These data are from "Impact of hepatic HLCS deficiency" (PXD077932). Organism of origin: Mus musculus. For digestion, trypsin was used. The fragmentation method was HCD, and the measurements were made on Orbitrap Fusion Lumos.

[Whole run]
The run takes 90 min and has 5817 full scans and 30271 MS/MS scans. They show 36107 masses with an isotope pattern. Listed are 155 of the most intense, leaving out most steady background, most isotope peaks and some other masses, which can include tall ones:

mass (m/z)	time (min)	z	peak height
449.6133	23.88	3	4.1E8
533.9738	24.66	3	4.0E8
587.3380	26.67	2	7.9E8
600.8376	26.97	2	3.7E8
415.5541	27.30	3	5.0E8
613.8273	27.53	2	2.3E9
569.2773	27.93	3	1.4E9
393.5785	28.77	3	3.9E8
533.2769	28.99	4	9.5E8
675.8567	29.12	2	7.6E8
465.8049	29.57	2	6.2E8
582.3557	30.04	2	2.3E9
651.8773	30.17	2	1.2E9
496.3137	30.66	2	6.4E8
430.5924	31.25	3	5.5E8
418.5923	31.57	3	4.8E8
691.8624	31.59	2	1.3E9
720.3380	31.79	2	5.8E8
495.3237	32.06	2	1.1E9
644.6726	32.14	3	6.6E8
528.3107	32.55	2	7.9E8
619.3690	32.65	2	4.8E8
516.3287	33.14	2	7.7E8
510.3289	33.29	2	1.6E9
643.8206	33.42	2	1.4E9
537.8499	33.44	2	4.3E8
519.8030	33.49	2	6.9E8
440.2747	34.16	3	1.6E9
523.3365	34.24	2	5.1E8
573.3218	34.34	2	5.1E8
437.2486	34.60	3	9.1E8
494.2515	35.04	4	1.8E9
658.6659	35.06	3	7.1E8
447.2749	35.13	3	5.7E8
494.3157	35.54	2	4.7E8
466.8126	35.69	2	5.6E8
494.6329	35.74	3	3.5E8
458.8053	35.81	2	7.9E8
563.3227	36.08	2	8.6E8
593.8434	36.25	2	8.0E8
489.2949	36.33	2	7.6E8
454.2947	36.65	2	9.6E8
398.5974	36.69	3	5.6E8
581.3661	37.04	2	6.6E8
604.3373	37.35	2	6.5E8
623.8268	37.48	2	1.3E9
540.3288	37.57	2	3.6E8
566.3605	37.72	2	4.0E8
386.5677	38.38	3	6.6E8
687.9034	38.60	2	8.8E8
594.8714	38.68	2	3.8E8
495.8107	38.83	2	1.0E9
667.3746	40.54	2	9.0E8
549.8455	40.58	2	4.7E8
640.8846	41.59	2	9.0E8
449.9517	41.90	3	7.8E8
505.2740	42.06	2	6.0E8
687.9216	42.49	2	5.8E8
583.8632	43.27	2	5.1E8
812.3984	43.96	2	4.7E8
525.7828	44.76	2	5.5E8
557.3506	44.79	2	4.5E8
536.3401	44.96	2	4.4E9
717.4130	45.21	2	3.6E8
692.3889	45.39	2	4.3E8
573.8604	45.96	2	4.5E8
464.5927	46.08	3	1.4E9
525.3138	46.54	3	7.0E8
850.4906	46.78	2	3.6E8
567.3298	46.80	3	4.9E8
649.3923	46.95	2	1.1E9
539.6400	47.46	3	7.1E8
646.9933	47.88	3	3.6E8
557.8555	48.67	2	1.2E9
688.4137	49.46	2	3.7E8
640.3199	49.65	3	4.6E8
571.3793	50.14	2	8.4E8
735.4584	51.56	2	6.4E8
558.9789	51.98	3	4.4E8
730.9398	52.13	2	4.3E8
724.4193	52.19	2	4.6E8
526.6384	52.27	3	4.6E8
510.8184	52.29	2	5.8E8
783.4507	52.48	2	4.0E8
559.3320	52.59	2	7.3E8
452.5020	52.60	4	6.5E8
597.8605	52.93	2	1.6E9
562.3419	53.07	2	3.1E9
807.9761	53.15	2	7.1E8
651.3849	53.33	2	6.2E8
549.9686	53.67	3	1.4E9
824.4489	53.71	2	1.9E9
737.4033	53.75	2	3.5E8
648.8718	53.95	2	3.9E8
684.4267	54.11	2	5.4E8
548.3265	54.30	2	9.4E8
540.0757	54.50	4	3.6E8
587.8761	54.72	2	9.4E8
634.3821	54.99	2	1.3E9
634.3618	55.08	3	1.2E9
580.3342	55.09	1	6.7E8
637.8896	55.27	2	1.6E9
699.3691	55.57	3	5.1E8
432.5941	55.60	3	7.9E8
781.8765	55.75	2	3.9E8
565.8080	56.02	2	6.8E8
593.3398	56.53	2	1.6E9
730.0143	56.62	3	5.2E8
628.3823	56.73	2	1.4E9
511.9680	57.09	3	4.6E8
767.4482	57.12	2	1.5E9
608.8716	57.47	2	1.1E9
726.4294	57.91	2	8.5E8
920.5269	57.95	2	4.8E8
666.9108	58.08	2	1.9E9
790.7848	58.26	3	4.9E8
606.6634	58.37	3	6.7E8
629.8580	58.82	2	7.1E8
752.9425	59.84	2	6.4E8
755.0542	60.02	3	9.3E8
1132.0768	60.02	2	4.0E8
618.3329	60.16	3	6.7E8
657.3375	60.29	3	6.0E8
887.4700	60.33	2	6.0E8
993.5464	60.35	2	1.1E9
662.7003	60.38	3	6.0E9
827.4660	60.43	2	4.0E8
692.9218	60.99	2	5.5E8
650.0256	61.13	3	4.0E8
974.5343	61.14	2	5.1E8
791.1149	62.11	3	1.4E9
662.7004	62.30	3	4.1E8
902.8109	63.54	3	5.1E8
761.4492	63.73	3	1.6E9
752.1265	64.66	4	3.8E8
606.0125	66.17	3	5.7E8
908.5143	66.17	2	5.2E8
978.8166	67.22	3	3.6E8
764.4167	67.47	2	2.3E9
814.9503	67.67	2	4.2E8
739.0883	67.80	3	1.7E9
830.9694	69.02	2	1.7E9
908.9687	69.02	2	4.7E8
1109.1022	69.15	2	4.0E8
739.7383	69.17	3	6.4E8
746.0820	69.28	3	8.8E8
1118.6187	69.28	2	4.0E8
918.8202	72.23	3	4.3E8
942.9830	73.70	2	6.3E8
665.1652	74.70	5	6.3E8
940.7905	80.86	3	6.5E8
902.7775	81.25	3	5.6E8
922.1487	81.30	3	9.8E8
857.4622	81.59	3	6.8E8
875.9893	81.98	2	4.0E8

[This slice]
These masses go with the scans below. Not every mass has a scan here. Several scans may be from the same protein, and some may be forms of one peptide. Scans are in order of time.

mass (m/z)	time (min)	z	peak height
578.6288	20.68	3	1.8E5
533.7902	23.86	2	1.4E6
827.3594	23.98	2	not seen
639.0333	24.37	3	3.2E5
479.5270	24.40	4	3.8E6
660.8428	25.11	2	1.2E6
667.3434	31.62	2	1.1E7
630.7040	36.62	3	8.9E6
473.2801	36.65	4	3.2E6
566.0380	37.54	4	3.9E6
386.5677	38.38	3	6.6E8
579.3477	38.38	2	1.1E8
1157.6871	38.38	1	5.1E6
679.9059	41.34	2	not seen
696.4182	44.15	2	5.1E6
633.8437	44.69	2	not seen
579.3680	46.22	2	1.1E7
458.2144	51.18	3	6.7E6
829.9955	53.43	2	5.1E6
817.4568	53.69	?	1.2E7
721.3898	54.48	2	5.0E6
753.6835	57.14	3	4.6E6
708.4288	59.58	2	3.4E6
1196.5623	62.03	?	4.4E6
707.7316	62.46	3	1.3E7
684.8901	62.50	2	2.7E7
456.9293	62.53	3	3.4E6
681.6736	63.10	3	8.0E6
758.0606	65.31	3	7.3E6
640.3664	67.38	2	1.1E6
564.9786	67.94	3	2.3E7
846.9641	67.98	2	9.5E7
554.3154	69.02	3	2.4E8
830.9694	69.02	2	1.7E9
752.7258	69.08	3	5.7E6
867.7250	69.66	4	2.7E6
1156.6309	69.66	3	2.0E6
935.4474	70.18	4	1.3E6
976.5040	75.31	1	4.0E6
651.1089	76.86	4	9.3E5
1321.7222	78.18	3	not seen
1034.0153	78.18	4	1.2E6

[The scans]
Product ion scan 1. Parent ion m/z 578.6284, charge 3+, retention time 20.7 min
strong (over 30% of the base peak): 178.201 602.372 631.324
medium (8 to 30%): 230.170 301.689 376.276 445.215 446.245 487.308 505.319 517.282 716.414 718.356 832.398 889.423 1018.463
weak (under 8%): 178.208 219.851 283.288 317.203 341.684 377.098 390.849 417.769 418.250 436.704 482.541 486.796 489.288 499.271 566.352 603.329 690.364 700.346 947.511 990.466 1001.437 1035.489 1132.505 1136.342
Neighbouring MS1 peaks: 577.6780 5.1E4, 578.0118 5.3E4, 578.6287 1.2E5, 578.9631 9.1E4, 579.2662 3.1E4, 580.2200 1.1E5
Matches:
1. [+229.1629]-SEANSNGENPEK[+229.1629] [99%]
Protein: G protein-regulated inducer of neurite outgrowth 3 (Gprin3, Q8BWS5)
Ions assigned: y1 376.276 | y2 505.319 | y3 602.372 | y3++ 301.689 | y4 716.414 | b1 317.203 | b2 446.245 | b3 517.282 | b4 631.324 | b5 718.356 | b6 832.398 | b7 889.423 | b8 1018.463 | b9 1132.505 | y2-H2O 487.308 | b3-H2O 499.271 | b5-H2O 700.346 | b8-NH3 1001.437 | a2 418.250 | a3 489.288 | a4 603.329 | a5 690.364 | a8 990.466 | intact tag 230.170

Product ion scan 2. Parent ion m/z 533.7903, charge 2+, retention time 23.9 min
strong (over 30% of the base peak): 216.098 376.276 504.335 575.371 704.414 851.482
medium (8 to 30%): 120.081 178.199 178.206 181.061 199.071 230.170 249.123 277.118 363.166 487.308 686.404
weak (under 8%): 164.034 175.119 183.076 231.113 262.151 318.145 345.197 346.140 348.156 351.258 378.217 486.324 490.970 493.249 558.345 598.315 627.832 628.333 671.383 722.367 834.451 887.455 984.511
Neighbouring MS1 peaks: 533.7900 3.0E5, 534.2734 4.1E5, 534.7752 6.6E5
Matches:
1. SQFEAQK[+229.1629] [99%]
Protein: Isocitrate dehydrogenase [NADP] cytoplasmic (Idh1, O88844)
Ions assigned: y1 376.276 | y2 504.335 | y3 575.371 | y4 704.414 | y5 851.482 | b2 216.098 | b3 363.166 | y2-H2O 486.324 | y2-NH3 487.308 | y3-NH3 558.345 | y4-H2O 686.404 | y5-NH3 834.451 | b2-NH3 199.071 | b3-NH3 346.140 | int. FE-CO 249.123 | int. FE 277.118 | int. FEA 348.156 | Imm-F 120.081 | intact tag 230.170

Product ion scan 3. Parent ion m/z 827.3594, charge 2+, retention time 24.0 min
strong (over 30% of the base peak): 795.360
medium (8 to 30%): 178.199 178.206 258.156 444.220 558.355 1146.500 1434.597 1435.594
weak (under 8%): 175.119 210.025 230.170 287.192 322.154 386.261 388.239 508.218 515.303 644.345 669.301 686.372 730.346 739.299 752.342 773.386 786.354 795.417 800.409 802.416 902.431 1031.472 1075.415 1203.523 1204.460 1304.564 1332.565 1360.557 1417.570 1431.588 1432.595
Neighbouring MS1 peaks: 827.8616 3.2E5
Matches:
1. [+229.1629]-GVEEEEEDGEM[+15.9949]R [99%]
Protein: Small nuclear ribonucleoprotein F (Snrpf, P62307)
Ions assigned: y1 175.119 | y2 322.154 | y4 508.218 | b1 287.192 | b2 386.261 | b3 515.303 | b4 644.345 | b5 773.386 | b6 902.431 | b7 1031.472 | b8 1146.500 | b9 1203.523 | b10 1332.565 | y2-CH4SO 258.156 | y4-CH4SO 444.220 | y9-CH4SO 1075.415 | y10-CH4SO 1204.460 | a10 1304.564 | parent-CH4SO++ 795.360 | intact tag 230.170

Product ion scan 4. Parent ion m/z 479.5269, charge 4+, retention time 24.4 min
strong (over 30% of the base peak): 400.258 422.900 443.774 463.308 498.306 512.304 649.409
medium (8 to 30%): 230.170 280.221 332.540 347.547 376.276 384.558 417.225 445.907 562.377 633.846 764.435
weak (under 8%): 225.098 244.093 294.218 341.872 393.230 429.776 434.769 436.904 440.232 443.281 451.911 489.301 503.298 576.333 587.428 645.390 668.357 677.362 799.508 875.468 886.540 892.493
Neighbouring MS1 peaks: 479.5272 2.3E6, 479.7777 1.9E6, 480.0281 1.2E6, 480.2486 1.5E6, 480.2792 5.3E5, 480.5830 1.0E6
Matches:
1. [+229.1629]-K[+229.1629]PDSHQDSVSK[+229.1629] [99%]
Protein: WASH complex subunit 2 (Washc2, Q6PGL7)
Ions assigned: y1 376.276 | y2 463.308 | y3 562.377 | y4 649.409 | y5 764.435 | y6 892.493 | b1 587.428 | b1++ 294.218 | b3 799.508 | b3++ 400.258 | b4 886.540 | b4++ 443.774 | b5++ 512.304 | b5+++ 341.872 | b6++ 576.333 | b6+++ 384.558 | b7++ 633.846 | b7+++ 422.900 | b8++ 677.362 | b8+++ 451.911 | y6-NH3 875.468 | b4-H2O++ 434.769 | b5-H2O++ 503.298 | b8-H2O++ 668.357 | int. SH 225.098 | int. QD 244.093 | intact tag 230.170

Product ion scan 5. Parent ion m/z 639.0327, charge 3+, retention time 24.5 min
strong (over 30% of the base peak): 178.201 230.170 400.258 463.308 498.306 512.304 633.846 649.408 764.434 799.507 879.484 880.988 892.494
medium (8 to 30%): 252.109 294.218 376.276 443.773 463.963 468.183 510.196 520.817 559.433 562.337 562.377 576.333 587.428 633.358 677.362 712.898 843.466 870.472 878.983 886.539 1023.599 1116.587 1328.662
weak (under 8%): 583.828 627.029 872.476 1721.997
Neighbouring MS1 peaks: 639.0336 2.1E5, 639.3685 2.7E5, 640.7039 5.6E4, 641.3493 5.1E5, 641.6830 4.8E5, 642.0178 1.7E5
The same neutral mass as scan 4, at another charge and at about the same time. The peaks in common include scan 4's b7++, b8++, y1, y2, y3, y4, y5 and y6.
Matches:
1. [+229.1629]-K[+229.1629]PDSHQDSVSK[+229.1629] [99%]
Protein: WASH complex subunit 2 (Washc2, Q6PGL7)
Ions assigned: y1 376.276 | y2 463.308 | y3 562.377 | y4 649.408 | y5 764.434 | y6 892.494 | y8 1116.587 | y10 1328.662 | b1 587.428 | b1++ 294.218 | b3 799.507 | b3++ 400.258 | b4 886.539 | b4++ 443.773 | b5 1023.599 | b5++ 512.304 | b6++ 576.333 | b7++ 633.846 | b8++ 677.362 | a1 559.433 | parent-NH3+++ 633.358 | int. DSHQ 468.183 | intact tag 230.170

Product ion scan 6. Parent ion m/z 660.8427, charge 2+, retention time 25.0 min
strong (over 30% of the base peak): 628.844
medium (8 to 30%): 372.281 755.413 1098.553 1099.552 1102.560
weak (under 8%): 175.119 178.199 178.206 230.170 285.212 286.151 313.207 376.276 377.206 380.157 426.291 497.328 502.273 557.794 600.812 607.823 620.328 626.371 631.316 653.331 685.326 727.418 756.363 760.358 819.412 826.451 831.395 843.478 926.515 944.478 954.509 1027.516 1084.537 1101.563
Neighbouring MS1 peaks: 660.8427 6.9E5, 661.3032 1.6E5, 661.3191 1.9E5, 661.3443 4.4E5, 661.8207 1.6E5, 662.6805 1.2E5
Matches:
1. [+229.1629]-M[+15.9949]IAEEAQQR [90%]
Protein: L-2-hydroxyglutarate dehydrogenase, mitochondrial (L2hgdh, Q91YP0)
Ions assigned: y1 175.119 | y4 502.273 | y5 631.316 | y6 760.358 | y7 831.395 | y8 944.478 | b1 377.206 | b5 819.412 | y2-NH3 286.151 | b2-CH4SO 426.291 | b3-CH4SO 497.328 | b4-CH4SO 626.371 | b5-CH4SO 755.413 | b6-CH4SO 826.451 | b7-CH4SO 954.509 | parent-CH4SO++ 628.844 | intact tag 230.170

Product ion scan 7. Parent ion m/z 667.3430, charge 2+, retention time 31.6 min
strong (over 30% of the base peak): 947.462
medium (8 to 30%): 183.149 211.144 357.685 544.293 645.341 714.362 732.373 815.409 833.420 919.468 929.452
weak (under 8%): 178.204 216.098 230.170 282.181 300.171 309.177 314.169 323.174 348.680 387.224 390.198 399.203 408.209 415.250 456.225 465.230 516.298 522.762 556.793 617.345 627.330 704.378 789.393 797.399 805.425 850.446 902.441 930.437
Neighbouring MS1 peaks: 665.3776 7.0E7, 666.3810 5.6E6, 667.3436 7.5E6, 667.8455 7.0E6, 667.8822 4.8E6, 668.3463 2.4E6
Matches:
1. [+229.1629]-GQETSTNPIAS [99%]
Protein: Isocitrate dehydrogenase [NADP] cytoplasmic (Idh1, O88844)
Ions assigned: y4 387.224 | b2 415.250 | b3 544.293 | b4 645.341 | b5 732.373 | b6 833.420 | b7 947.462 | b4-H2O 627.330 | b5-H2O 714.362 | b6-H2O 815.409 | b7-H2O 929.452 | b7-NH3 930.437 | a3 516.298 | a4 617.345 | a5 704.378 | a6 805.425 | a7 919.468 | int. PI-CO 183.149 | int. PI 211.144 | int. TN 216.098 | int. PIA 282.181 | intact tag 230.170

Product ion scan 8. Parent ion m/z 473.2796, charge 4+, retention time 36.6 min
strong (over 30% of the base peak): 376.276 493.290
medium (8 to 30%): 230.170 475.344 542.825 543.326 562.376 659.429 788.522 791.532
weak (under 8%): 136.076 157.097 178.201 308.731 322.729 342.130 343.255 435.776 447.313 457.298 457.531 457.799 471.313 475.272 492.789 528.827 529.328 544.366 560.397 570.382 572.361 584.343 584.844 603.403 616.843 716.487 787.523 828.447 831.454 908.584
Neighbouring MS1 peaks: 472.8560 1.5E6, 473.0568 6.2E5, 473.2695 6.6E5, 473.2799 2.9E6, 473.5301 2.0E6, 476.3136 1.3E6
Matches:
1. [+229.1629]-GK[+229.1629]PEDVM[+15.9949]PSVK[+229.1629] [99%]
Protein: Ubiquitin domain-containing protein UBFD1 (Ubfd1, Q78JW9)
Ions assigned: y1 376.276 | y2 475.344 | y3 562.376 | y4 659.429 | b2++ 322.729 | b4++ 435.776 | b5++ 493.290 | b6++ 542.825 | y3-H2O 544.366 | int. PED 342.130 | intact tag 230.170 | b6++ 13C 543.326

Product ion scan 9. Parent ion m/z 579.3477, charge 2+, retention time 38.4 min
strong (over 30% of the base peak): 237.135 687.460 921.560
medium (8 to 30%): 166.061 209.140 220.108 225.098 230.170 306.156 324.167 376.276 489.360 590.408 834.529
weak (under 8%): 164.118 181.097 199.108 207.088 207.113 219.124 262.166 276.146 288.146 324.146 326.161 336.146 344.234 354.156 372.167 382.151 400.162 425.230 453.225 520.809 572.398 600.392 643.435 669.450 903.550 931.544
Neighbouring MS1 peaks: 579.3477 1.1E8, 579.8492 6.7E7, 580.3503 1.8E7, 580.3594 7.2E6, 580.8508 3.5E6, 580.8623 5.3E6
Matches:
1. VHSFPTLK[+229.1629] [99%]
Protein: Protein disulfide-isomerase (P4hb, P09103)
Ions assigned: y1 376.276 | y2 489.360 | y3 590.408 | y4 687.460 | y4++ 344.234 | y5 834.529 | y6 921.560 | b2 237.135 | b3 324.167 | y3-H2O 572.398 | y4-H2O 669.450 | y6-H2O 903.550 | y7-H2O++ 520.809 | b2-H2O 219.124 | b3-H2O 306.156 | b4-H2O 453.225 | a2 209.140 | int. PT-H2O 181.097 | int. PT 199.108 | int. HS-H2O 207.088 | int. HS 225.098 | int. HSF-H2O 354.156 | int. HSF 372.167 | intact tag 230.170

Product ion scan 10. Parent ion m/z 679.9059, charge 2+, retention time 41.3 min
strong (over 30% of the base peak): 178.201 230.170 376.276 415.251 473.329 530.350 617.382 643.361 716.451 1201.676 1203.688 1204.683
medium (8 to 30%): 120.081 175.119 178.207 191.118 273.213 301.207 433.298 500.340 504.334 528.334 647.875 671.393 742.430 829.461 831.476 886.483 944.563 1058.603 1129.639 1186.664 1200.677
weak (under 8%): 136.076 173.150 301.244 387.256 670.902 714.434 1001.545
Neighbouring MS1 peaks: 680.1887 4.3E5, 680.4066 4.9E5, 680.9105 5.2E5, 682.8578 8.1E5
Matches:
1. [+229.1629]-ANIDVSGPK[+229.1629] [99%]
Protein: AHNAK nucleoprotein (Ahnak, E9Q616)
Ions assigned: y1 376.276 | y2 473.329 | y3 530.350 | y4 617.382 | y5 716.451 | y6 831.476 | y7 944.563 | y8 1058.603 | b1 301.207 | b2 415.251 | b3 528.334 | b4 643.361 | b5 742.430 | b6 829.461 | b7 886.483 | a1 273.213 | a2 387.256 | a3 500.340 | a5 714.434 | parent-H2O++ 670.902 | parent-NH3++ 671.393 | intact tag 230.170

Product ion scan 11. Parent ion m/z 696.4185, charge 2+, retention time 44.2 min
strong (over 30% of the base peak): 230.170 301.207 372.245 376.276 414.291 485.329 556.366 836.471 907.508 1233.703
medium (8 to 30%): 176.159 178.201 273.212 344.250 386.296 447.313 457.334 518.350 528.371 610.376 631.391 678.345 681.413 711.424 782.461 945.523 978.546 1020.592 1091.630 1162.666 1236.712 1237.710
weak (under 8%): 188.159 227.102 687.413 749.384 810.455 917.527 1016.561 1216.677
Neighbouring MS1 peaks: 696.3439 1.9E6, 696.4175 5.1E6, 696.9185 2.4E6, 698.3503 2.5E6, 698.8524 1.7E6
Matches:
1. [+229.1629]-ALAPEYAK[+229.1629]A [99%]
Protein: Protein disulfide-isomerase (P4hb, P09103)
Ions assigned: y2 447.313 | y3 518.350 | y4 681.413 | y5 810.455 | y6 907.508 | y7 978.546 | y8 1091.630 | b1 301.207 | b2 414.291 | b3 485.329 | b5 711.424 | b7 945.523 | a1 273.212 | a2 386.296 | a3 457.334 | a7 917.527 | parent-H2O++ 687.413 | int. PE 227.102 | intact tag 230.170

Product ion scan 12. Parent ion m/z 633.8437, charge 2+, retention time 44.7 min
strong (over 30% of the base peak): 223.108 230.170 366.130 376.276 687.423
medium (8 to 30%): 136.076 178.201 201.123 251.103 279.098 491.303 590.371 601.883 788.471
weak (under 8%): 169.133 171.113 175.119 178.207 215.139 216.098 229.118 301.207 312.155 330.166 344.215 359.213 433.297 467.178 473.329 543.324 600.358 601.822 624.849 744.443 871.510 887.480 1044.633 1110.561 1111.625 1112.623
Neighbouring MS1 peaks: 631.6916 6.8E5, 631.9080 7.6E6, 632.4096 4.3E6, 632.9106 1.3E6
Matches:
1. SYDLTPVDK[+229.1629] [99%]
Protein: Sec1 family domain-containing protein 1 (Scfd1, Q8BRF7)
Ions assigned: y1 376.276 | y2 491.303 | y3 590.371 | y4 687.423 | y4++ 344.215 | y5 788.471 | b2 251.103 | b3 366.130 | a2 223.108 | int. DL-CO 201.123 | int. LT 215.139 | int. DL 229.118 | int. YD 279.098 | int. PVD 312.155 | int. DLT 330.166 | Imm-Y 136.076 | intact tag 230.170

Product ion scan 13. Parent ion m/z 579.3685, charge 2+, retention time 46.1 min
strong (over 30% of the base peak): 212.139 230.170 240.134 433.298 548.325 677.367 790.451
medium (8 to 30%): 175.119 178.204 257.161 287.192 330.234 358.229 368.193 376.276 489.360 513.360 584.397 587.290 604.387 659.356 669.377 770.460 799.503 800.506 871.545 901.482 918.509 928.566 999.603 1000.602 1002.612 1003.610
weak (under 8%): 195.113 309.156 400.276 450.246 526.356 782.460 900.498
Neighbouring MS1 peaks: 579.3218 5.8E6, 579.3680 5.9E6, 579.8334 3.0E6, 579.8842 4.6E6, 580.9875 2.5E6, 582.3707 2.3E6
Matches:
1. [+229.1629]-GPGIDIK[+229.1629] [90%]
Protein: AHNAK nucleoprotein (Ahnak, E9Q616)
Ions assigned: y1 376.276 | y2 489.360 | y3 604.387 | y6 871.545 | b1 287.192 | b5 669.377 | b6 782.460 | intact tag 230.170

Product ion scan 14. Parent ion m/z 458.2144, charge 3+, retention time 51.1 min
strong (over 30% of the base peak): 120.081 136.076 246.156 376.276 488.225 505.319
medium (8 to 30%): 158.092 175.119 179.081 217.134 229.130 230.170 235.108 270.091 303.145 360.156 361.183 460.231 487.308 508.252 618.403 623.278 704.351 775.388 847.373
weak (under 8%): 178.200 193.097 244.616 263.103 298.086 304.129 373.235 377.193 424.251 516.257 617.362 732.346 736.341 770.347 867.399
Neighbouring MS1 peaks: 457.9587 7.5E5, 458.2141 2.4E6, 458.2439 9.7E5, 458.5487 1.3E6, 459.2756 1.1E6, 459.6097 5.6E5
Matches:
1. EGYRPFDFDAR [99%]
Protein: L-2-hydroxyglutarate dehydrogenase, mitochondrial (L2hgdh, Q91YP0)
Ions assigned: y1 175.119 | y2 246.156 | y3 361.183 | y4 508.252 | y5 623.278 | y6 770.347 | y7 867.399 | y1-NH3 158.092 | y2-NH3 229.130 | b4-H2O 488.225 | b4-H2O++ 244.616 | b6-H2O 732.346 | b7-H2O 847.373 | int. FD-CO 235.108 | int. FD 263.103 | int. PFD 360.156 | int. GYR 377.193 | int. RPFD 516.257 | Imm-F 120.081 | Imm-Y 136.076

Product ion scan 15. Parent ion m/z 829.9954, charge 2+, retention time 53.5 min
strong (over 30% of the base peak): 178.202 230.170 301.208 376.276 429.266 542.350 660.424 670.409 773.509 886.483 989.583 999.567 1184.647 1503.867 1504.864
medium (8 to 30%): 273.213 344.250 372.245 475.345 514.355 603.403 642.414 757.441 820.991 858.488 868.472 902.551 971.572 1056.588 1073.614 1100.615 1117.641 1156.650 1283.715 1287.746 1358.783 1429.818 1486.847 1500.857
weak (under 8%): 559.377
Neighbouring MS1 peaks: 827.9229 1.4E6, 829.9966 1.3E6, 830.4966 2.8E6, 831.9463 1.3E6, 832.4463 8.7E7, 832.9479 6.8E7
Matches:
1. [+229.1629]-AAGLQSEIGQVK[+229.1629] [99%]
Protein: ELKS/Rab6-interacting/CAST family member 1 (Erc1, Q99MI1)
Ions assigned: y1 376.276 | y2 475.345 | y3 603.403 | y4 660.424 | y5 773.509 | y6 902.551 | y7 989.583 | y8 1117.641 | y10 1287.746 | y11 1358.783 | b1 301.208 | b2 372.245 | b3 429.266 | b4 542.350 | b5 670.409 | b6 757.441 | b7 886.483 | b8 999.567 | b9 1056.588 | b10 1184.647 | b11 1283.715 | y4-H2O 642.414 | y7-H2O 971.572 | y8-NH3 1100.615 | b7-H2O 868.472 | a1 273.213 | a2 344.250 | a4 514.355 | a7 858.488 | a10 1156.650 | parent-H2O++ 820.991 | intact tag 230.170

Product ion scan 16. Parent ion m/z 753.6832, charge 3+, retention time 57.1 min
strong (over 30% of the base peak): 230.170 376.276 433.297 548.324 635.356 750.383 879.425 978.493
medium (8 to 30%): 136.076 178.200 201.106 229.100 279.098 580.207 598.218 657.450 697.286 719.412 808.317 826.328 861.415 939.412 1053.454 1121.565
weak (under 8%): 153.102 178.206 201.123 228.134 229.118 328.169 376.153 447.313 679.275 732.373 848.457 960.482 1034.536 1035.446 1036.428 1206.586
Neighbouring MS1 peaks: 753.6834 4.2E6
Matches:
1. YDATM[+15.9949]VEINPMVEDSDGK[+229.1629] [99%]
Protein: Succinate--CoA ligase [ADP-forming] subunit beta, mitochondrial (Sucla2, Q9Z2I9)
Ions assigned: y1 376.276 | y2 433.297 | y3 548.324 | y4 635.356 | y5 750.383 | y6 879.425 | y7 978.493 | y9 1206.586 | b2 279.098 | b5 598.218 | b6 697.286 | b7 826.328 | b8 939.412 | b9 1053.454 | y5-H2O 732.373 | y6-H2O 861.415 | y7-H2O 960.482 | b5-H2O 580.207 | b6-H2O 679.275 | b7-H2O 808.317 | b9-H2O 1035.446 | b9-NH3 1036.428 | int. PM-CO 201.106 | int. VE-CO 201.123 | int. IN 228.134 | int. PM 229.100 | int. VE 229.118 | int. PMV 328.169 | int. M[+15.9949]VE 376.153 | Imm-Y 136.076 | intact tag 230.170

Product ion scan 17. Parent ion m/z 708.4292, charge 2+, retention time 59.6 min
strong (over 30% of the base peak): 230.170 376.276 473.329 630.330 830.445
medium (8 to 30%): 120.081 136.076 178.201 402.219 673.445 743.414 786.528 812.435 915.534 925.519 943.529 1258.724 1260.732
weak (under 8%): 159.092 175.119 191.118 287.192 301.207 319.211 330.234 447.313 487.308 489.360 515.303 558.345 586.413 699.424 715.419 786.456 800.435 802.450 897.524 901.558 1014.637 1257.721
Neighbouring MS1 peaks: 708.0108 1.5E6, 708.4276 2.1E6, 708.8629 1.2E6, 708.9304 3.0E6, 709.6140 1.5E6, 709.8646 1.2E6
Matches:
1. [+229.1629]-GDLDISIPK[+229.1629] [99%]
Protein: AHNAK nucleoprotein (Ahnak, E9Q616)
Ions assigned: y1 376.276 | y2 473.329 | y3 586.413 | y4 673.445 | y5 786.528 | y6 901.558 | y7 1014.637 | b1 287.192 | b2 402.219 | b3 515.303 | b4 630.330 | b5 743.414 | b6 830.445 | b7 943.529 | b6-H2O 812.435 | b7-H2O 925.519 | a3 487.308 | a5 715.419 | a6 802.450 | a7 915.534 | parent-H2O++ 699.424 | intact tag 230.170

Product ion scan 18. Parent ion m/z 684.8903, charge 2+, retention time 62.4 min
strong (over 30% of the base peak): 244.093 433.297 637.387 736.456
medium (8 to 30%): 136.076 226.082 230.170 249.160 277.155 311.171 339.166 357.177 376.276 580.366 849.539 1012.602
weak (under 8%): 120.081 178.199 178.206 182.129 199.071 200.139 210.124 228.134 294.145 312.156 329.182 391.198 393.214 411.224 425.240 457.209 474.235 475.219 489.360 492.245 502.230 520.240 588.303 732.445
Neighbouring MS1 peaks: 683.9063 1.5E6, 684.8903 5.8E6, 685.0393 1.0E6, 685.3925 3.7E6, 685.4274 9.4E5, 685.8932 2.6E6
Matches:
1. ENLYLVGFGK[+229.1629] [99%]
Protein: Glycerate kinase (Glyctk, Q8QZY2)
Ions assigned: y1 376.276 | y2 433.297 | y3 580.366 | y4 637.387 | y5 736.456 | y6 849.539 | y7 1012.602 | b2 244.093 | b3 357.177 | b4 520.240 | b2-H2O 226.082 | b3-H2O 339.166 | b4-H2O 502.230 | a3 329.182 | a4 492.245 | int. NL-CO 200.139 | int. NL 228.134 | int. LY-CO 249.160 | int. LY 277.155 | int. NLY 391.198 | Imm-F 120.081 | Imm-Y 136.076 | intact tag 230.170

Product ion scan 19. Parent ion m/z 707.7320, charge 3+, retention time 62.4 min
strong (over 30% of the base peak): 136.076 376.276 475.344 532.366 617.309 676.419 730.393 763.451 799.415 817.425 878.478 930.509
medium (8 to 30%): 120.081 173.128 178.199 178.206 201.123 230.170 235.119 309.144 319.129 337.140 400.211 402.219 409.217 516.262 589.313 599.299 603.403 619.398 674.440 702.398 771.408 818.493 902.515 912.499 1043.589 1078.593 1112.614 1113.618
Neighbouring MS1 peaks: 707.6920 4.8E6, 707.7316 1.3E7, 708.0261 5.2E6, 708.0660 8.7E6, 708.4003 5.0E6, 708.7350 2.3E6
Matches:
1. [+229.1629]-GDNTISLISIDSGSGVK[+229.1629] [99%]
Protein: Hydroxylysine kinase (Hykk, Q5U5V2)
Ions assigned: y1 376.276 | y2 475.344 | y3 532.366 | y4 619.398 | y5 676.419 | y6 763.451 | y7 878.478 | y9 1078.593 | b2 402.219 | b3 516.262 | b4 617.309 | b5 730.393 | b6 817.425 | b7 930.509 | b8 1043.589 | b4-H2O 599.299 | b6-H2O 799.415 | b7-H2O 912.499 | b9-H2O 1112.614 | a4 589.313 | a5 702.398 | a7 902.515 | int. IS-CO 173.128 | int. IS 201.123 | intact tag 230.170 | b9-H2O 13C 1113.618

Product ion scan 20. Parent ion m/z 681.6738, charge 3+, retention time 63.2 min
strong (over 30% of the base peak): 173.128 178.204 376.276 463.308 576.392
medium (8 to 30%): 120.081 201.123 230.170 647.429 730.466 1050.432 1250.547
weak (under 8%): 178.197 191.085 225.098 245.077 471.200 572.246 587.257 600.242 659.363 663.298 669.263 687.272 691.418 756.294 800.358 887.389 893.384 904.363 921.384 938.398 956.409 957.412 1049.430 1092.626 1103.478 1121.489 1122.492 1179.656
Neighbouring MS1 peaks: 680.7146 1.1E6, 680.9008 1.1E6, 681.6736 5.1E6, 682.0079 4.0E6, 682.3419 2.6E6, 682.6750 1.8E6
Matches:
1. SIEDFAHSSFQM[+15.9949]ALSK[+229.1629] [99%]
Protein: Isocitrate dehydrogenase [NADP] cytoplasmic (Idh1, O88844)
Ions assigned: y1 376.276 | y2 463.308 | y3 576.392 | y4 647.429 | b2 201.123 | b6 663.298 | b7 800.358 | b8 887.389 | b10 1121.489 | y5-CH4SO 730.466 | y8-CH4SO 1092.626 | y9-CH4SO 1179.656 | b9-H2O 956.409 | b10-H2O 1103.478 | a2 173.128 | int. HS 225.098 | int. ED 245.077 | int. DFAH 471.200 | Imm-F 120.081 | intact tag 230.170 | b9-H2O 13C 957.412 | b10 13C 1122.492

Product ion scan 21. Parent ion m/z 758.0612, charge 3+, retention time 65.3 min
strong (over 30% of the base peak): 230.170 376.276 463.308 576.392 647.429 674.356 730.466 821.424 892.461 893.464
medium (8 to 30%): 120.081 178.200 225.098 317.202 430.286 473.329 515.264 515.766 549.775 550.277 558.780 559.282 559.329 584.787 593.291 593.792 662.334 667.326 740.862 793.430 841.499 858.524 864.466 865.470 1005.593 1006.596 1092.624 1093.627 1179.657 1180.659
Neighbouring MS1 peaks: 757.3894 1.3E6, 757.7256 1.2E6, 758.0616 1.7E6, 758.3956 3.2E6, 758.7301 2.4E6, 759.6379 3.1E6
Compared with scan 20, the neutral mass is about 229.16 Da heavier. The peaks in common include scan 20's y1, y2, y3 and y4. Moved by the same mass: scan 20's b2 to 430.286, b6 to 892.461.
Matches:
1. [+229.1629]-SIEDFAHSSFQM[+15.9949]ALSK[+229.1629] [99%]
Protein: Isocitrate dehydrogenase [NADP] cytoplasmic (Idh1, O88844)
Ions assigned: y1 376.276 | y2 463.308 | y3 576.392 | y4 647.429 | b1 317.202 | b2 430.286 | b3 559.329 | b4 674.356 | b5 821.424 | b6 892.461 | b7++ 515.264 | b8++ 558.780 | y5-CH4SO 730.466 | y6-CH4SO 858.524 | y7-CH4SO 1005.593 | y8-CH4SO 1092.624 | y9-CH4SO 1179.657 | b8-H2O++ 549.775 | b9-H2O++ 593.291 | a5 793.430 | a6 864.466 | int. HS 225.098 | Imm-F 120.081 | intact tag 230.170 | b8-H2O++ 13C 550.277 | b8++ 13C 559.282 | b6 13C 893.464 | y7-CH4SO 13C 1006.596 | y8-CH4SO 13C 1093.627 | y9-CH4SO 13C 1180.659

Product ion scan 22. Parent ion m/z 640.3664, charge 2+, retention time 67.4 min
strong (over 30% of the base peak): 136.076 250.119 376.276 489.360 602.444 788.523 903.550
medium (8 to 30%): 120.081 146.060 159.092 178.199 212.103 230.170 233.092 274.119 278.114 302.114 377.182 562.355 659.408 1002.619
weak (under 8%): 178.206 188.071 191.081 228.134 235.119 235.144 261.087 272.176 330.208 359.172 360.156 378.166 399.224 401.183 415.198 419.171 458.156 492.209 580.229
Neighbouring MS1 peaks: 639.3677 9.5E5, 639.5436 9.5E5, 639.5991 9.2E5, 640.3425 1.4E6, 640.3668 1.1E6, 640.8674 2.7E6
Matches:
1. NYVDWILK[+229.1629] [99%]
Protein: Complement C1s-1 subcomponent (C1s2, Q8CFG8) (or a close relative)
Ions assigned: y1 376.276 | y2 489.360 | y3 602.444 | y4 788.523 | y5 903.550 | y6 1002.619 | b2 278.114 | b3 377.182 | b4 492.209 | b2-NH3 261.087 | b3-H2O 359.172 | b3-NH3 360.156 | a2 250.119 | int. DW-CO 274.119 | int. DW 302.114 | int. YVD 378.166 | int. VDW 401.183 | int. DWI 415.198 | Imm-Y 136.076 | Imm-W 159.092 | intact tag 230.170

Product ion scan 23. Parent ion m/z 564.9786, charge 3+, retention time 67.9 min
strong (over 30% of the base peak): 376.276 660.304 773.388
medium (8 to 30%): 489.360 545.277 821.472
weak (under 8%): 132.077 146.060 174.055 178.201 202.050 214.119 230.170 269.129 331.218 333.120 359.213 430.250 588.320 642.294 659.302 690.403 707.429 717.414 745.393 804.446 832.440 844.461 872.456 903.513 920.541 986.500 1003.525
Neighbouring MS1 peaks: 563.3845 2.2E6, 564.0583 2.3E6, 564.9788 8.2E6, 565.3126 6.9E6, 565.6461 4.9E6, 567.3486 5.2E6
Matches:
1. [+229.1629]-EADDIVNW[+31.9898]LK[+229.1629] [90%]
Protein: Protein disulfide-isomerase (P4hb, P09103)
Ions assigned: y1 376.276 | y2 489.360 | y3 707.429 | y4 821.472 | y5 920.541 | b1 359.213 | b2 430.250 | b3 545.277 | b4 660.304 | b5 773.388 | b6 872.456 | b7 986.500 | y3-NH3 690.403 | y4-NH3 804.446 | y5-NH3 903.513 | b4-H2O 642.294 | a1 331.218 | a5 745.393 | a6 844.461 | int. VN 214.119 | int. NW[+31.9898] 333.120 | intact tag 230.170

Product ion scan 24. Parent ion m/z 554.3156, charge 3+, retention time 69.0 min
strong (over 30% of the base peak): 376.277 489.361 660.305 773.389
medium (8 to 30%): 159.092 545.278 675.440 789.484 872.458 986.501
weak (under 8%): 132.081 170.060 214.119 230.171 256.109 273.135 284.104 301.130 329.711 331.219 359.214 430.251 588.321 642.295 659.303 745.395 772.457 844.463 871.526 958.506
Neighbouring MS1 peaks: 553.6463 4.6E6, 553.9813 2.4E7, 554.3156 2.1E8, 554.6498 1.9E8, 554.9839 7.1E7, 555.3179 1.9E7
Compared with scan 23, this peptide measures about 31.99 Da lighter. Shared peaks include that scan's b2, b3, b4, b5, b6, b7, y1 and y2. Moved by the same mass: scan 23's y3 to 675.440, y4 to 789.484.
Matches:
1. [+229.1629]-EADDIVNWLK[+229.1629] [99%]
Protein: Protein disulfide-isomerase (P4hb, P09103)
Ions assigned: y1 376.277 | y2 489.361 | y3 675.440 | y4 789.484 | b1 359.214 | b2 430.251 | b3 545.278 | b4 660.305 | b5 773.389 | b6 872.458 | b7 986.501 | y3-NH3++ 329.711 | y4-NH3 772.457 | y5-NH3 871.526 | b4-H2O 642.295 | a1 331.219 | a5 745.395 | a6 844.463 | a7 958.506 | int. VN 214.119 | int. NW-CO 273.135 | int. NW 301.130 | Imm-W 159.092 | intact tag 230.171

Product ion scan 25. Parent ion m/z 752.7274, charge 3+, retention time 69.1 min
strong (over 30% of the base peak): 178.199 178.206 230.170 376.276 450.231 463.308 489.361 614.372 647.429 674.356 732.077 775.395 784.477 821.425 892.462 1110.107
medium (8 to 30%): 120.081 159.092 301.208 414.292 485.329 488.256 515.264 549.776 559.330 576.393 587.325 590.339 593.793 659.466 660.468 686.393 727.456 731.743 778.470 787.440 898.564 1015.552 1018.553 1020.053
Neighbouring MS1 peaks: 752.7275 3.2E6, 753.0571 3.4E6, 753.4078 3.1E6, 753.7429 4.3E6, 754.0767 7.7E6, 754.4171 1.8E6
Compared with scan 21, this peptide measures about 16.00 Da lighter. Shared peaks include scan 21's b4, b5, b6, b7++, y1, y2, y3 and y4.
Matches:
1. [+229.1629]-SIEDFAHSSFQMALSK[+229.1629] [99%]
Protein: Isocitrate dehydrogenase [NADP] cytoplasmic (Idh1, O88844)
Ions assigned: y1 376.276 | y2 463.308 | y3 576.393 | y4 647.429 | y5 778.470 | b3 559.330 | b4 674.356 | b5 821.425 | b6 892.462 | b7++ 515.264 | b8-H2O++ 549.776 | Imm-F 120.081 | intact tag 230.170

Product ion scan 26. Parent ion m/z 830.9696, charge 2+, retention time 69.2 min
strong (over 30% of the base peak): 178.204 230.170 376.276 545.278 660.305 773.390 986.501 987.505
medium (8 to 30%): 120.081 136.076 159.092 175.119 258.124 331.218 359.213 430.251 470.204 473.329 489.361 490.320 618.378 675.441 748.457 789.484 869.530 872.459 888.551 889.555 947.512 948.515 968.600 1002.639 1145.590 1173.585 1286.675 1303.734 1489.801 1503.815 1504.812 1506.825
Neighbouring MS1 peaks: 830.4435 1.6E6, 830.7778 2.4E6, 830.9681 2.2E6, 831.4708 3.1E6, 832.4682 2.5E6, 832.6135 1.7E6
The same neutral mass as scan 24, in a different charge state and at about the same time. The peaks in common include that scan's b4, b5, b6, b7, y1, y2, y3 and y4.
Matches:
1. [+229.1629]-EADDIVNWLK[+229.1629] [99%]
Protein: Protein disulfide-isomerase (P4hb, P09103)
Ions assigned: y1 376.276 | y2 489.361 | y3 675.441 | y4 789.484 | y5 888.551 | b1 359.213 | b2 430.251 | b3 545.278 | b4 660.305 | b5 773.390 | b6 872.459 | b7 986.501 | a1 331.218 | Imm-W 159.092 | intact tag 230.170

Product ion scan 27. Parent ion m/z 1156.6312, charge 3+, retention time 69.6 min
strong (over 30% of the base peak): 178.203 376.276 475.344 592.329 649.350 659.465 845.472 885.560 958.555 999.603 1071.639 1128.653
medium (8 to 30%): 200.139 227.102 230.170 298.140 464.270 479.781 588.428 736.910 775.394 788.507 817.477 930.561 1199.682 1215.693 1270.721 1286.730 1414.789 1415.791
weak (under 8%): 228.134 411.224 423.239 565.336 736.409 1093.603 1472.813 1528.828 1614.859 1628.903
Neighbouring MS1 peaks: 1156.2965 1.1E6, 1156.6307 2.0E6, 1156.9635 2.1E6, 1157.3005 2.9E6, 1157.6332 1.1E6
Matches:
1. [+229.1629]-SFQGPVLIGSAQGGVNIEDVAAENPEAIVK[+229.1629] [99%]
Protein: Succinate--CoA ligase [ADP-forming] subunit beta, mitochondrial (Sucla2, Q9Z2I9)
Ions assigned: y1 376.276 | y2 475.344 | y3 588.428 | y4 659.465 | y5 788.507 | y6 885.560 | y7 999.603 | y9 1199.682 | y10 1270.721 | b2 464.270 | b3 592.329 | b4 649.350 | b6 845.472 | b7 958.555 | b8 1071.639 | b9 1128.653 | b10 1215.693 | b11 1286.730 | b12 1414.789 | b14 1528.828 | a6 817.477 | a7 930.561 | int. NI-CO 200.139 | int. PE 227.102 | int. NI 228.134 | int. PEA 298.140 | int. PEAI 411.224 | intact tag 230.170 | b12 13C 1415.791

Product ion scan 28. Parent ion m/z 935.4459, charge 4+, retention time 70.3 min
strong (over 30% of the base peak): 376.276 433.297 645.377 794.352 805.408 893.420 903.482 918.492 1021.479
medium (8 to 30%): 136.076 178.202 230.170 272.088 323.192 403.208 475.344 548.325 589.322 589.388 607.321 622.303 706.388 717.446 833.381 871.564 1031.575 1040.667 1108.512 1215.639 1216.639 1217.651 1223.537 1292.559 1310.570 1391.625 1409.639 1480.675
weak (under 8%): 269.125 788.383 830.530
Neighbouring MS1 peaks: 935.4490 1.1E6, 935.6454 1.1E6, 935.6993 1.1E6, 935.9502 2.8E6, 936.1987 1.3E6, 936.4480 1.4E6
Matches:
1. [+229.1629]-NYDGDVQSDSVAQGYGSLGMM[+15.9949]TSVLIC[+57.0215]PDGK[+229.1629] [50%]
2. [+229.1629]-NYDGDVQSDSVAQGYGSLGM[+15.9949]MTSVLIC[+57.0215]PDGK[+229.1629] [45%]
The site of the modification is ambiguous.
Protein: Isocitrate dehydrogenase [NADP] cytoplasmic (Idh1, O88844)
Ions assigned (best match): y1 376.276 | y2 433.297 | y3 548.325 | y4 645.377 | y4++ 323.192 | y5 805.408 | y5++ 403.208 | y6 918.492 | y7 1031.575 | b3 622.303 | b5 794.352 | b6 893.420 | b7 1021.479 | b8 1108.512 | b9 1223.537 | b10 1310.570 | b11 1409.639 | b12 1480.675 | y5-NH3 788.383 | b10-H2O 1292.559 | b11-H2O 1391.625 | Imm-Y 136.076 | intact tag 230.170

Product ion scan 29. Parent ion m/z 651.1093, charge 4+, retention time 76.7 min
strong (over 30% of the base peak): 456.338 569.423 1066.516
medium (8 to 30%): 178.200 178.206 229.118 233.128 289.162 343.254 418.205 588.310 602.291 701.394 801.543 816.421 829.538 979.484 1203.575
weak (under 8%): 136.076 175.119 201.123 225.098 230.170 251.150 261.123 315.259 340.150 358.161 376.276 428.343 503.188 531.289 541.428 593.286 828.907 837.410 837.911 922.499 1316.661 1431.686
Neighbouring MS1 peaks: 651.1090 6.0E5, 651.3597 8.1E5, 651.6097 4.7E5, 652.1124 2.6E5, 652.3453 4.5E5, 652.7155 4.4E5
Matches:
1. [+229.1629]-LILPYVELDLHSYDLGIENR [99%]
Protein: Isocitrate dehydrogenase [NADP] cytoplasmic (Idh1, O88844)
Ions assigned: y1 175.119 | y2 289.162 | y3 418.205 | y4 531.289 | y5 588.310 | y6 701.394 | y7 816.421 | y8 979.484 | y9 1066.516 | y10 1203.575 | y10++ 602.291 | y11 1316.661 | y12 1431.686 | y14++ 837.410 | b1 343.254 | b2 456.338 | b3 569.423 | b5 829.538 | y10-H2O++ 593.286 | a1 315.259 | a2 428.343 | a3 541.428 | a5 801.543 | int. VE-CO 201.123 | int. HS 225.098 | int. VE 229.118 | int. PY-CO 233.128 | int. LH 251.150 | int. PY 261.123 | int. ELD-H2O 340.150 | int. ELD 358.161 | int. HSYD 503.188 | Imm-Y 136.076 | intact tag 230.170 | y14++ 13C 837.911

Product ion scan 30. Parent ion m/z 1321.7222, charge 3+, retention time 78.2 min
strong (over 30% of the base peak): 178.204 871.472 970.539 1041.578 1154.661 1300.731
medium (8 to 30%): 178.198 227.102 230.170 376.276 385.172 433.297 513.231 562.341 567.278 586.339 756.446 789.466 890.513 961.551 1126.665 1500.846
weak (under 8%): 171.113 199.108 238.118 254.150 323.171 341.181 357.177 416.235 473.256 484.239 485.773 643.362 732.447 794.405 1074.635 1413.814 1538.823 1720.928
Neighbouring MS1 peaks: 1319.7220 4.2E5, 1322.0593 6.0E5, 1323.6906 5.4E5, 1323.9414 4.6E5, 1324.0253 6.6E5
Matches:
1. [+229.1629]-GEGIGLDVALPTGEVTLPGVSGDVSLPEIATGGLEGK[+229.1629] [99%]
Protein: AHNAK nucleoprotein (Ahnak, E9Q616)
Ions assigned: y1 376.276 | y2 433.297 | y3 562.341 | y5 732.447 | y6 789.466 | y7 890.513 | y8 961.551 | y9 1074.635 | y11 1300.731 | y12 1413.814 | y13 1500.846 | b2 416.235 | b3 473.256 | b4 586.339 | b5 643.362 | b6 756.446 | b7 871.472 | b8 970.539 | b9 1041.578 | b10 1154.661 | b14 1538.823 | b16-H2O 1720.928 | a10 1126.665 | int. GI 171.113 | int. PT 199.108 | int. PE 227.102 | int. PGV 254.150 | int. PGVS 341.181 | int. EGIG 357.177 | int. PTGE 385.172 | int. PTGEV 484.239 | int. PGVSGD 513.231 | intact tag 230.170

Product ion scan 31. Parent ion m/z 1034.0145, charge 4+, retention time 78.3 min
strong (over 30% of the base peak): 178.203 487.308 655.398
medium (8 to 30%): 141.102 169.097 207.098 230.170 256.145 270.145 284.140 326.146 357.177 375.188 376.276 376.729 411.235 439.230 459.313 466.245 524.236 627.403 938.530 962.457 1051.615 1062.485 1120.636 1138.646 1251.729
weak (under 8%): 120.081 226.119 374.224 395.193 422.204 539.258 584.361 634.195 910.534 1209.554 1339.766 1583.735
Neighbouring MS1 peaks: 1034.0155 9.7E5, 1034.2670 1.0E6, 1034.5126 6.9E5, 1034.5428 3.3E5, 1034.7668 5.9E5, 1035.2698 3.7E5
Matches:
1. [+229.1629]-SGLPAPWLSLSGDDSGDLLPGGNLPPEAEPQGANAFPATS picked at isotope +1 [90%]
Protein: IgG receptor FcRn large subunit p51 (Fcgrt, Q61559)
Ions assigned: y2 207.098 | y4 375.188 | y16 1583.735 | b2 374.224 | b3 487.308 | b4 584.361 | b5 655.398 | b7 938.530 | b8 1051.615 | b9 1138.646 | b10 1251.729 | y4-H2O 357.177 | b9-H2O 1120.636 | a3 459.313 | a5 627.403 | a7 910.534 | int. PA-CO 141.102 | int. PA 169.097 | int. PQ 226.119 | int. PW-CO 256.145 | int. PAT 270.145 | int. PW 284.140 | int. PGGN 326.146 | int. PPEA 395.193 | int. PGGNL 439.230 | int. PPEAE 524.236 | int. PQGANA 539.258 | Imm-F 120.081 | intact tag 230.170

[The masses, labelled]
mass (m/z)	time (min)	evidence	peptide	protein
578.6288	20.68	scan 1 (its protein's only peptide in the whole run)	[+229.1629]-SEANSNGENPEK[+229.1629]	Gprin3 (rests on one peptide)
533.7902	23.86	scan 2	SQFEAQK[+229.1629]	Idh1
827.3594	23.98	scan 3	[+229.1629]-GVEEEEEDGEM[+15.9949]R	Snrpf
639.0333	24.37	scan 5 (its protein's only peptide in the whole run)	[+229.1629]-K[+229.1629]PDSHQDSVSK[+229.1629]	Washc2 (rests on one peptide)
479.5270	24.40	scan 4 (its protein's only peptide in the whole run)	[+229.1629]-K[+229.1629]PDSHQDSVSK[+229.1629]	Washc2 (rests on one peptide)
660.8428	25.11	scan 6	[+229.1629]-M[+15.9949]IAEEAQQR	L2hgdh
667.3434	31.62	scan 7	[+229.1629]-GQETSTNPIAS	Idh1
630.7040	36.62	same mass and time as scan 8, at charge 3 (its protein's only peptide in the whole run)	[+229.1629]-GK[+229.1629]PEDVM[+15.9949]PSVK[+229.1629]	Ubfd1 (rests on one peptide)
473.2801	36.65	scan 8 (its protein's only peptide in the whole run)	[+229.1629]-GK[+229.1629]PEDVM[+15.9949]PSVK[+229.1629]	Ubfd1 (rests on one peptide)
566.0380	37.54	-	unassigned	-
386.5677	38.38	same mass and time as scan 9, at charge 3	VHSFPTLK[+229.1629]	P4hb
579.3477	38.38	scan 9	VHSFPTLK[+229.1629]	P4hb
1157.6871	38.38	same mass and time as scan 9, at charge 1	VHSFPTLK[+229.1629]	P4hb
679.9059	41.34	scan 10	[+229.1629]-ANIDVSGPK[+229.1629]	Ahnak
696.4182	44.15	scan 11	[+229.1629]-ALAPEYAK[+229.1629]A	P4hb
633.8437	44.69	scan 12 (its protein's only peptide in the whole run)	SYDLTPVDK[+229.1629]	Scfd1 (rests on one peptide)
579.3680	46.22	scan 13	[+229.1629]-GPGIDIK[+229.1629]	Ahnak
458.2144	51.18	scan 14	EGYRPFDFDAR	L2hgdh
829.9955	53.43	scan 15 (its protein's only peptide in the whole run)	[+229.1629]-AAGLQSEIGQVK[+229.1629]	Erc1 (rests on one peptide)
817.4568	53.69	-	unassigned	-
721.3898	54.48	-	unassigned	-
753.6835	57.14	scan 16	YDATM[+15.9949]VEINPMVEDSDGK[+229.1629]	Sucla2
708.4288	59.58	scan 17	[+229.1629]-GDLDISIPK[+229.1629]	Ahnak
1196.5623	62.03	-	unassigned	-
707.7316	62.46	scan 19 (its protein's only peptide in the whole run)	[+229.1629]-GDNTISLISIDSGSGVK[+229.1629]	Hykk (rests on one peptide)
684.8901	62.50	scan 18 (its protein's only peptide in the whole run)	ENLYLVGFGK[+229.1629]	Glyctk (rests on one peptide)
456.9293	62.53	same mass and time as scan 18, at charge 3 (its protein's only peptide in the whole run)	ENLYLVGFGK[+229.1629]	Glyctk (rests on one peptide)
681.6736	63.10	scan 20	SIEDFAHSSFQM[+15.9949]ALSK[+229.1629]	Idh1
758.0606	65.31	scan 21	[+229.1629]-SIEDFAHSSFQM[+15.9949]ALSK[+229.1629]	Idh1
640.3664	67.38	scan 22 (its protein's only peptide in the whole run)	NYVDWILK[+229.1629]	C1s2 (or a close relative) (rests on one peptide)
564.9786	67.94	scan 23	[+229.1629]-EADDIVNW[+31.9898]LK[+229.1629]	P4hb
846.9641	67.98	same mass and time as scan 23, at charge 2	[+229.1629]-EADDIVNW[+31.9898]LK[+229.1629]	P4hb
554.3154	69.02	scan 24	[+229.1629]-EADDIVNWLK[+229.1629]	P4hb
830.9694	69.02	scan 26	[+229.1629]-EADDIVNWLK[+229.1629]	P4hb
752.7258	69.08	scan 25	[+229.1629]-SIEDFAHSSFQMALSK[+229.1629]	Idh1
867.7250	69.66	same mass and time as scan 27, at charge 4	[+229.1629]-SFQGPVLIGSAQGGVNIEDVAAENPEAIVK[+229.1629]	Sucla2
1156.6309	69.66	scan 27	[+229.1629]-SFQGPVLIGSAQGGVNIEDVAAENPEAIVK[+229.1629]	Sucla2
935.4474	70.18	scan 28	[+229.1629]-NYDGDVQSDSVAQGYGSLGMM[+15.9949]TSVLIC[+57.0215]PDGK[+229.1629] (site uncertain)	Idh1
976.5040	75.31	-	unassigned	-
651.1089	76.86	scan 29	[+229.1629]-LILPYVELDLHSYDLGIENR	Idh1
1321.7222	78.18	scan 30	[+229.1629]-GEGIGLDVALPTGEVTLPGVSGDVSLPEIATGGLEGK[+229.1629]	Ahnak
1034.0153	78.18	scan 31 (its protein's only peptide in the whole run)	[+229.1629]-SGLPAPWLSLSGDDSGDLLPGGNLPPEAEPQGANAFPATS picked at isotope +1	Fcgrt (rests on one peptide)

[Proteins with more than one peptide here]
- Scans 2, 7, 20, 21, 25, 28 and 29: 5 peptides of Isocitrate dehydrogenase [NADP] cytoplasmic (Idh1, O88844). These scans cover residues 30-49, 188-203, 237-243, 271-301 and 322-332 of its 414 residues.
- Scans 6 and 14: 2 peptides of L-2-hydroxyglutarate dehydrogenase, mitochondrial (L2hgdh, Q91YP0). These scans cover residues 337-347 and 453-461 of its 464 residues.
- Scans 9, 11, 23, 24 and 26: 3 peptides of Protein disulfide-isomerase (P4hb, P09103). These scans cover residues 60-68, 123-132 and 439-446 of its 509 residues.
- Scans 10, 13, 17 and 30: 4 peptides of AHNAK nucleoprotein (Ahnak, E9Q616). These scans cover residues 452-488, 1530-1538, 4194-4200 and 4313-4321 of its 5656 residues.
- Scans 16 and 27: 2 peptides of Succinate--CoA ligase [ADP-forming] subunit beta, mitochondrial (Sucla2, Q9Z2I9). These scans cover residues 176-205 and 250-267 of its 463 residues.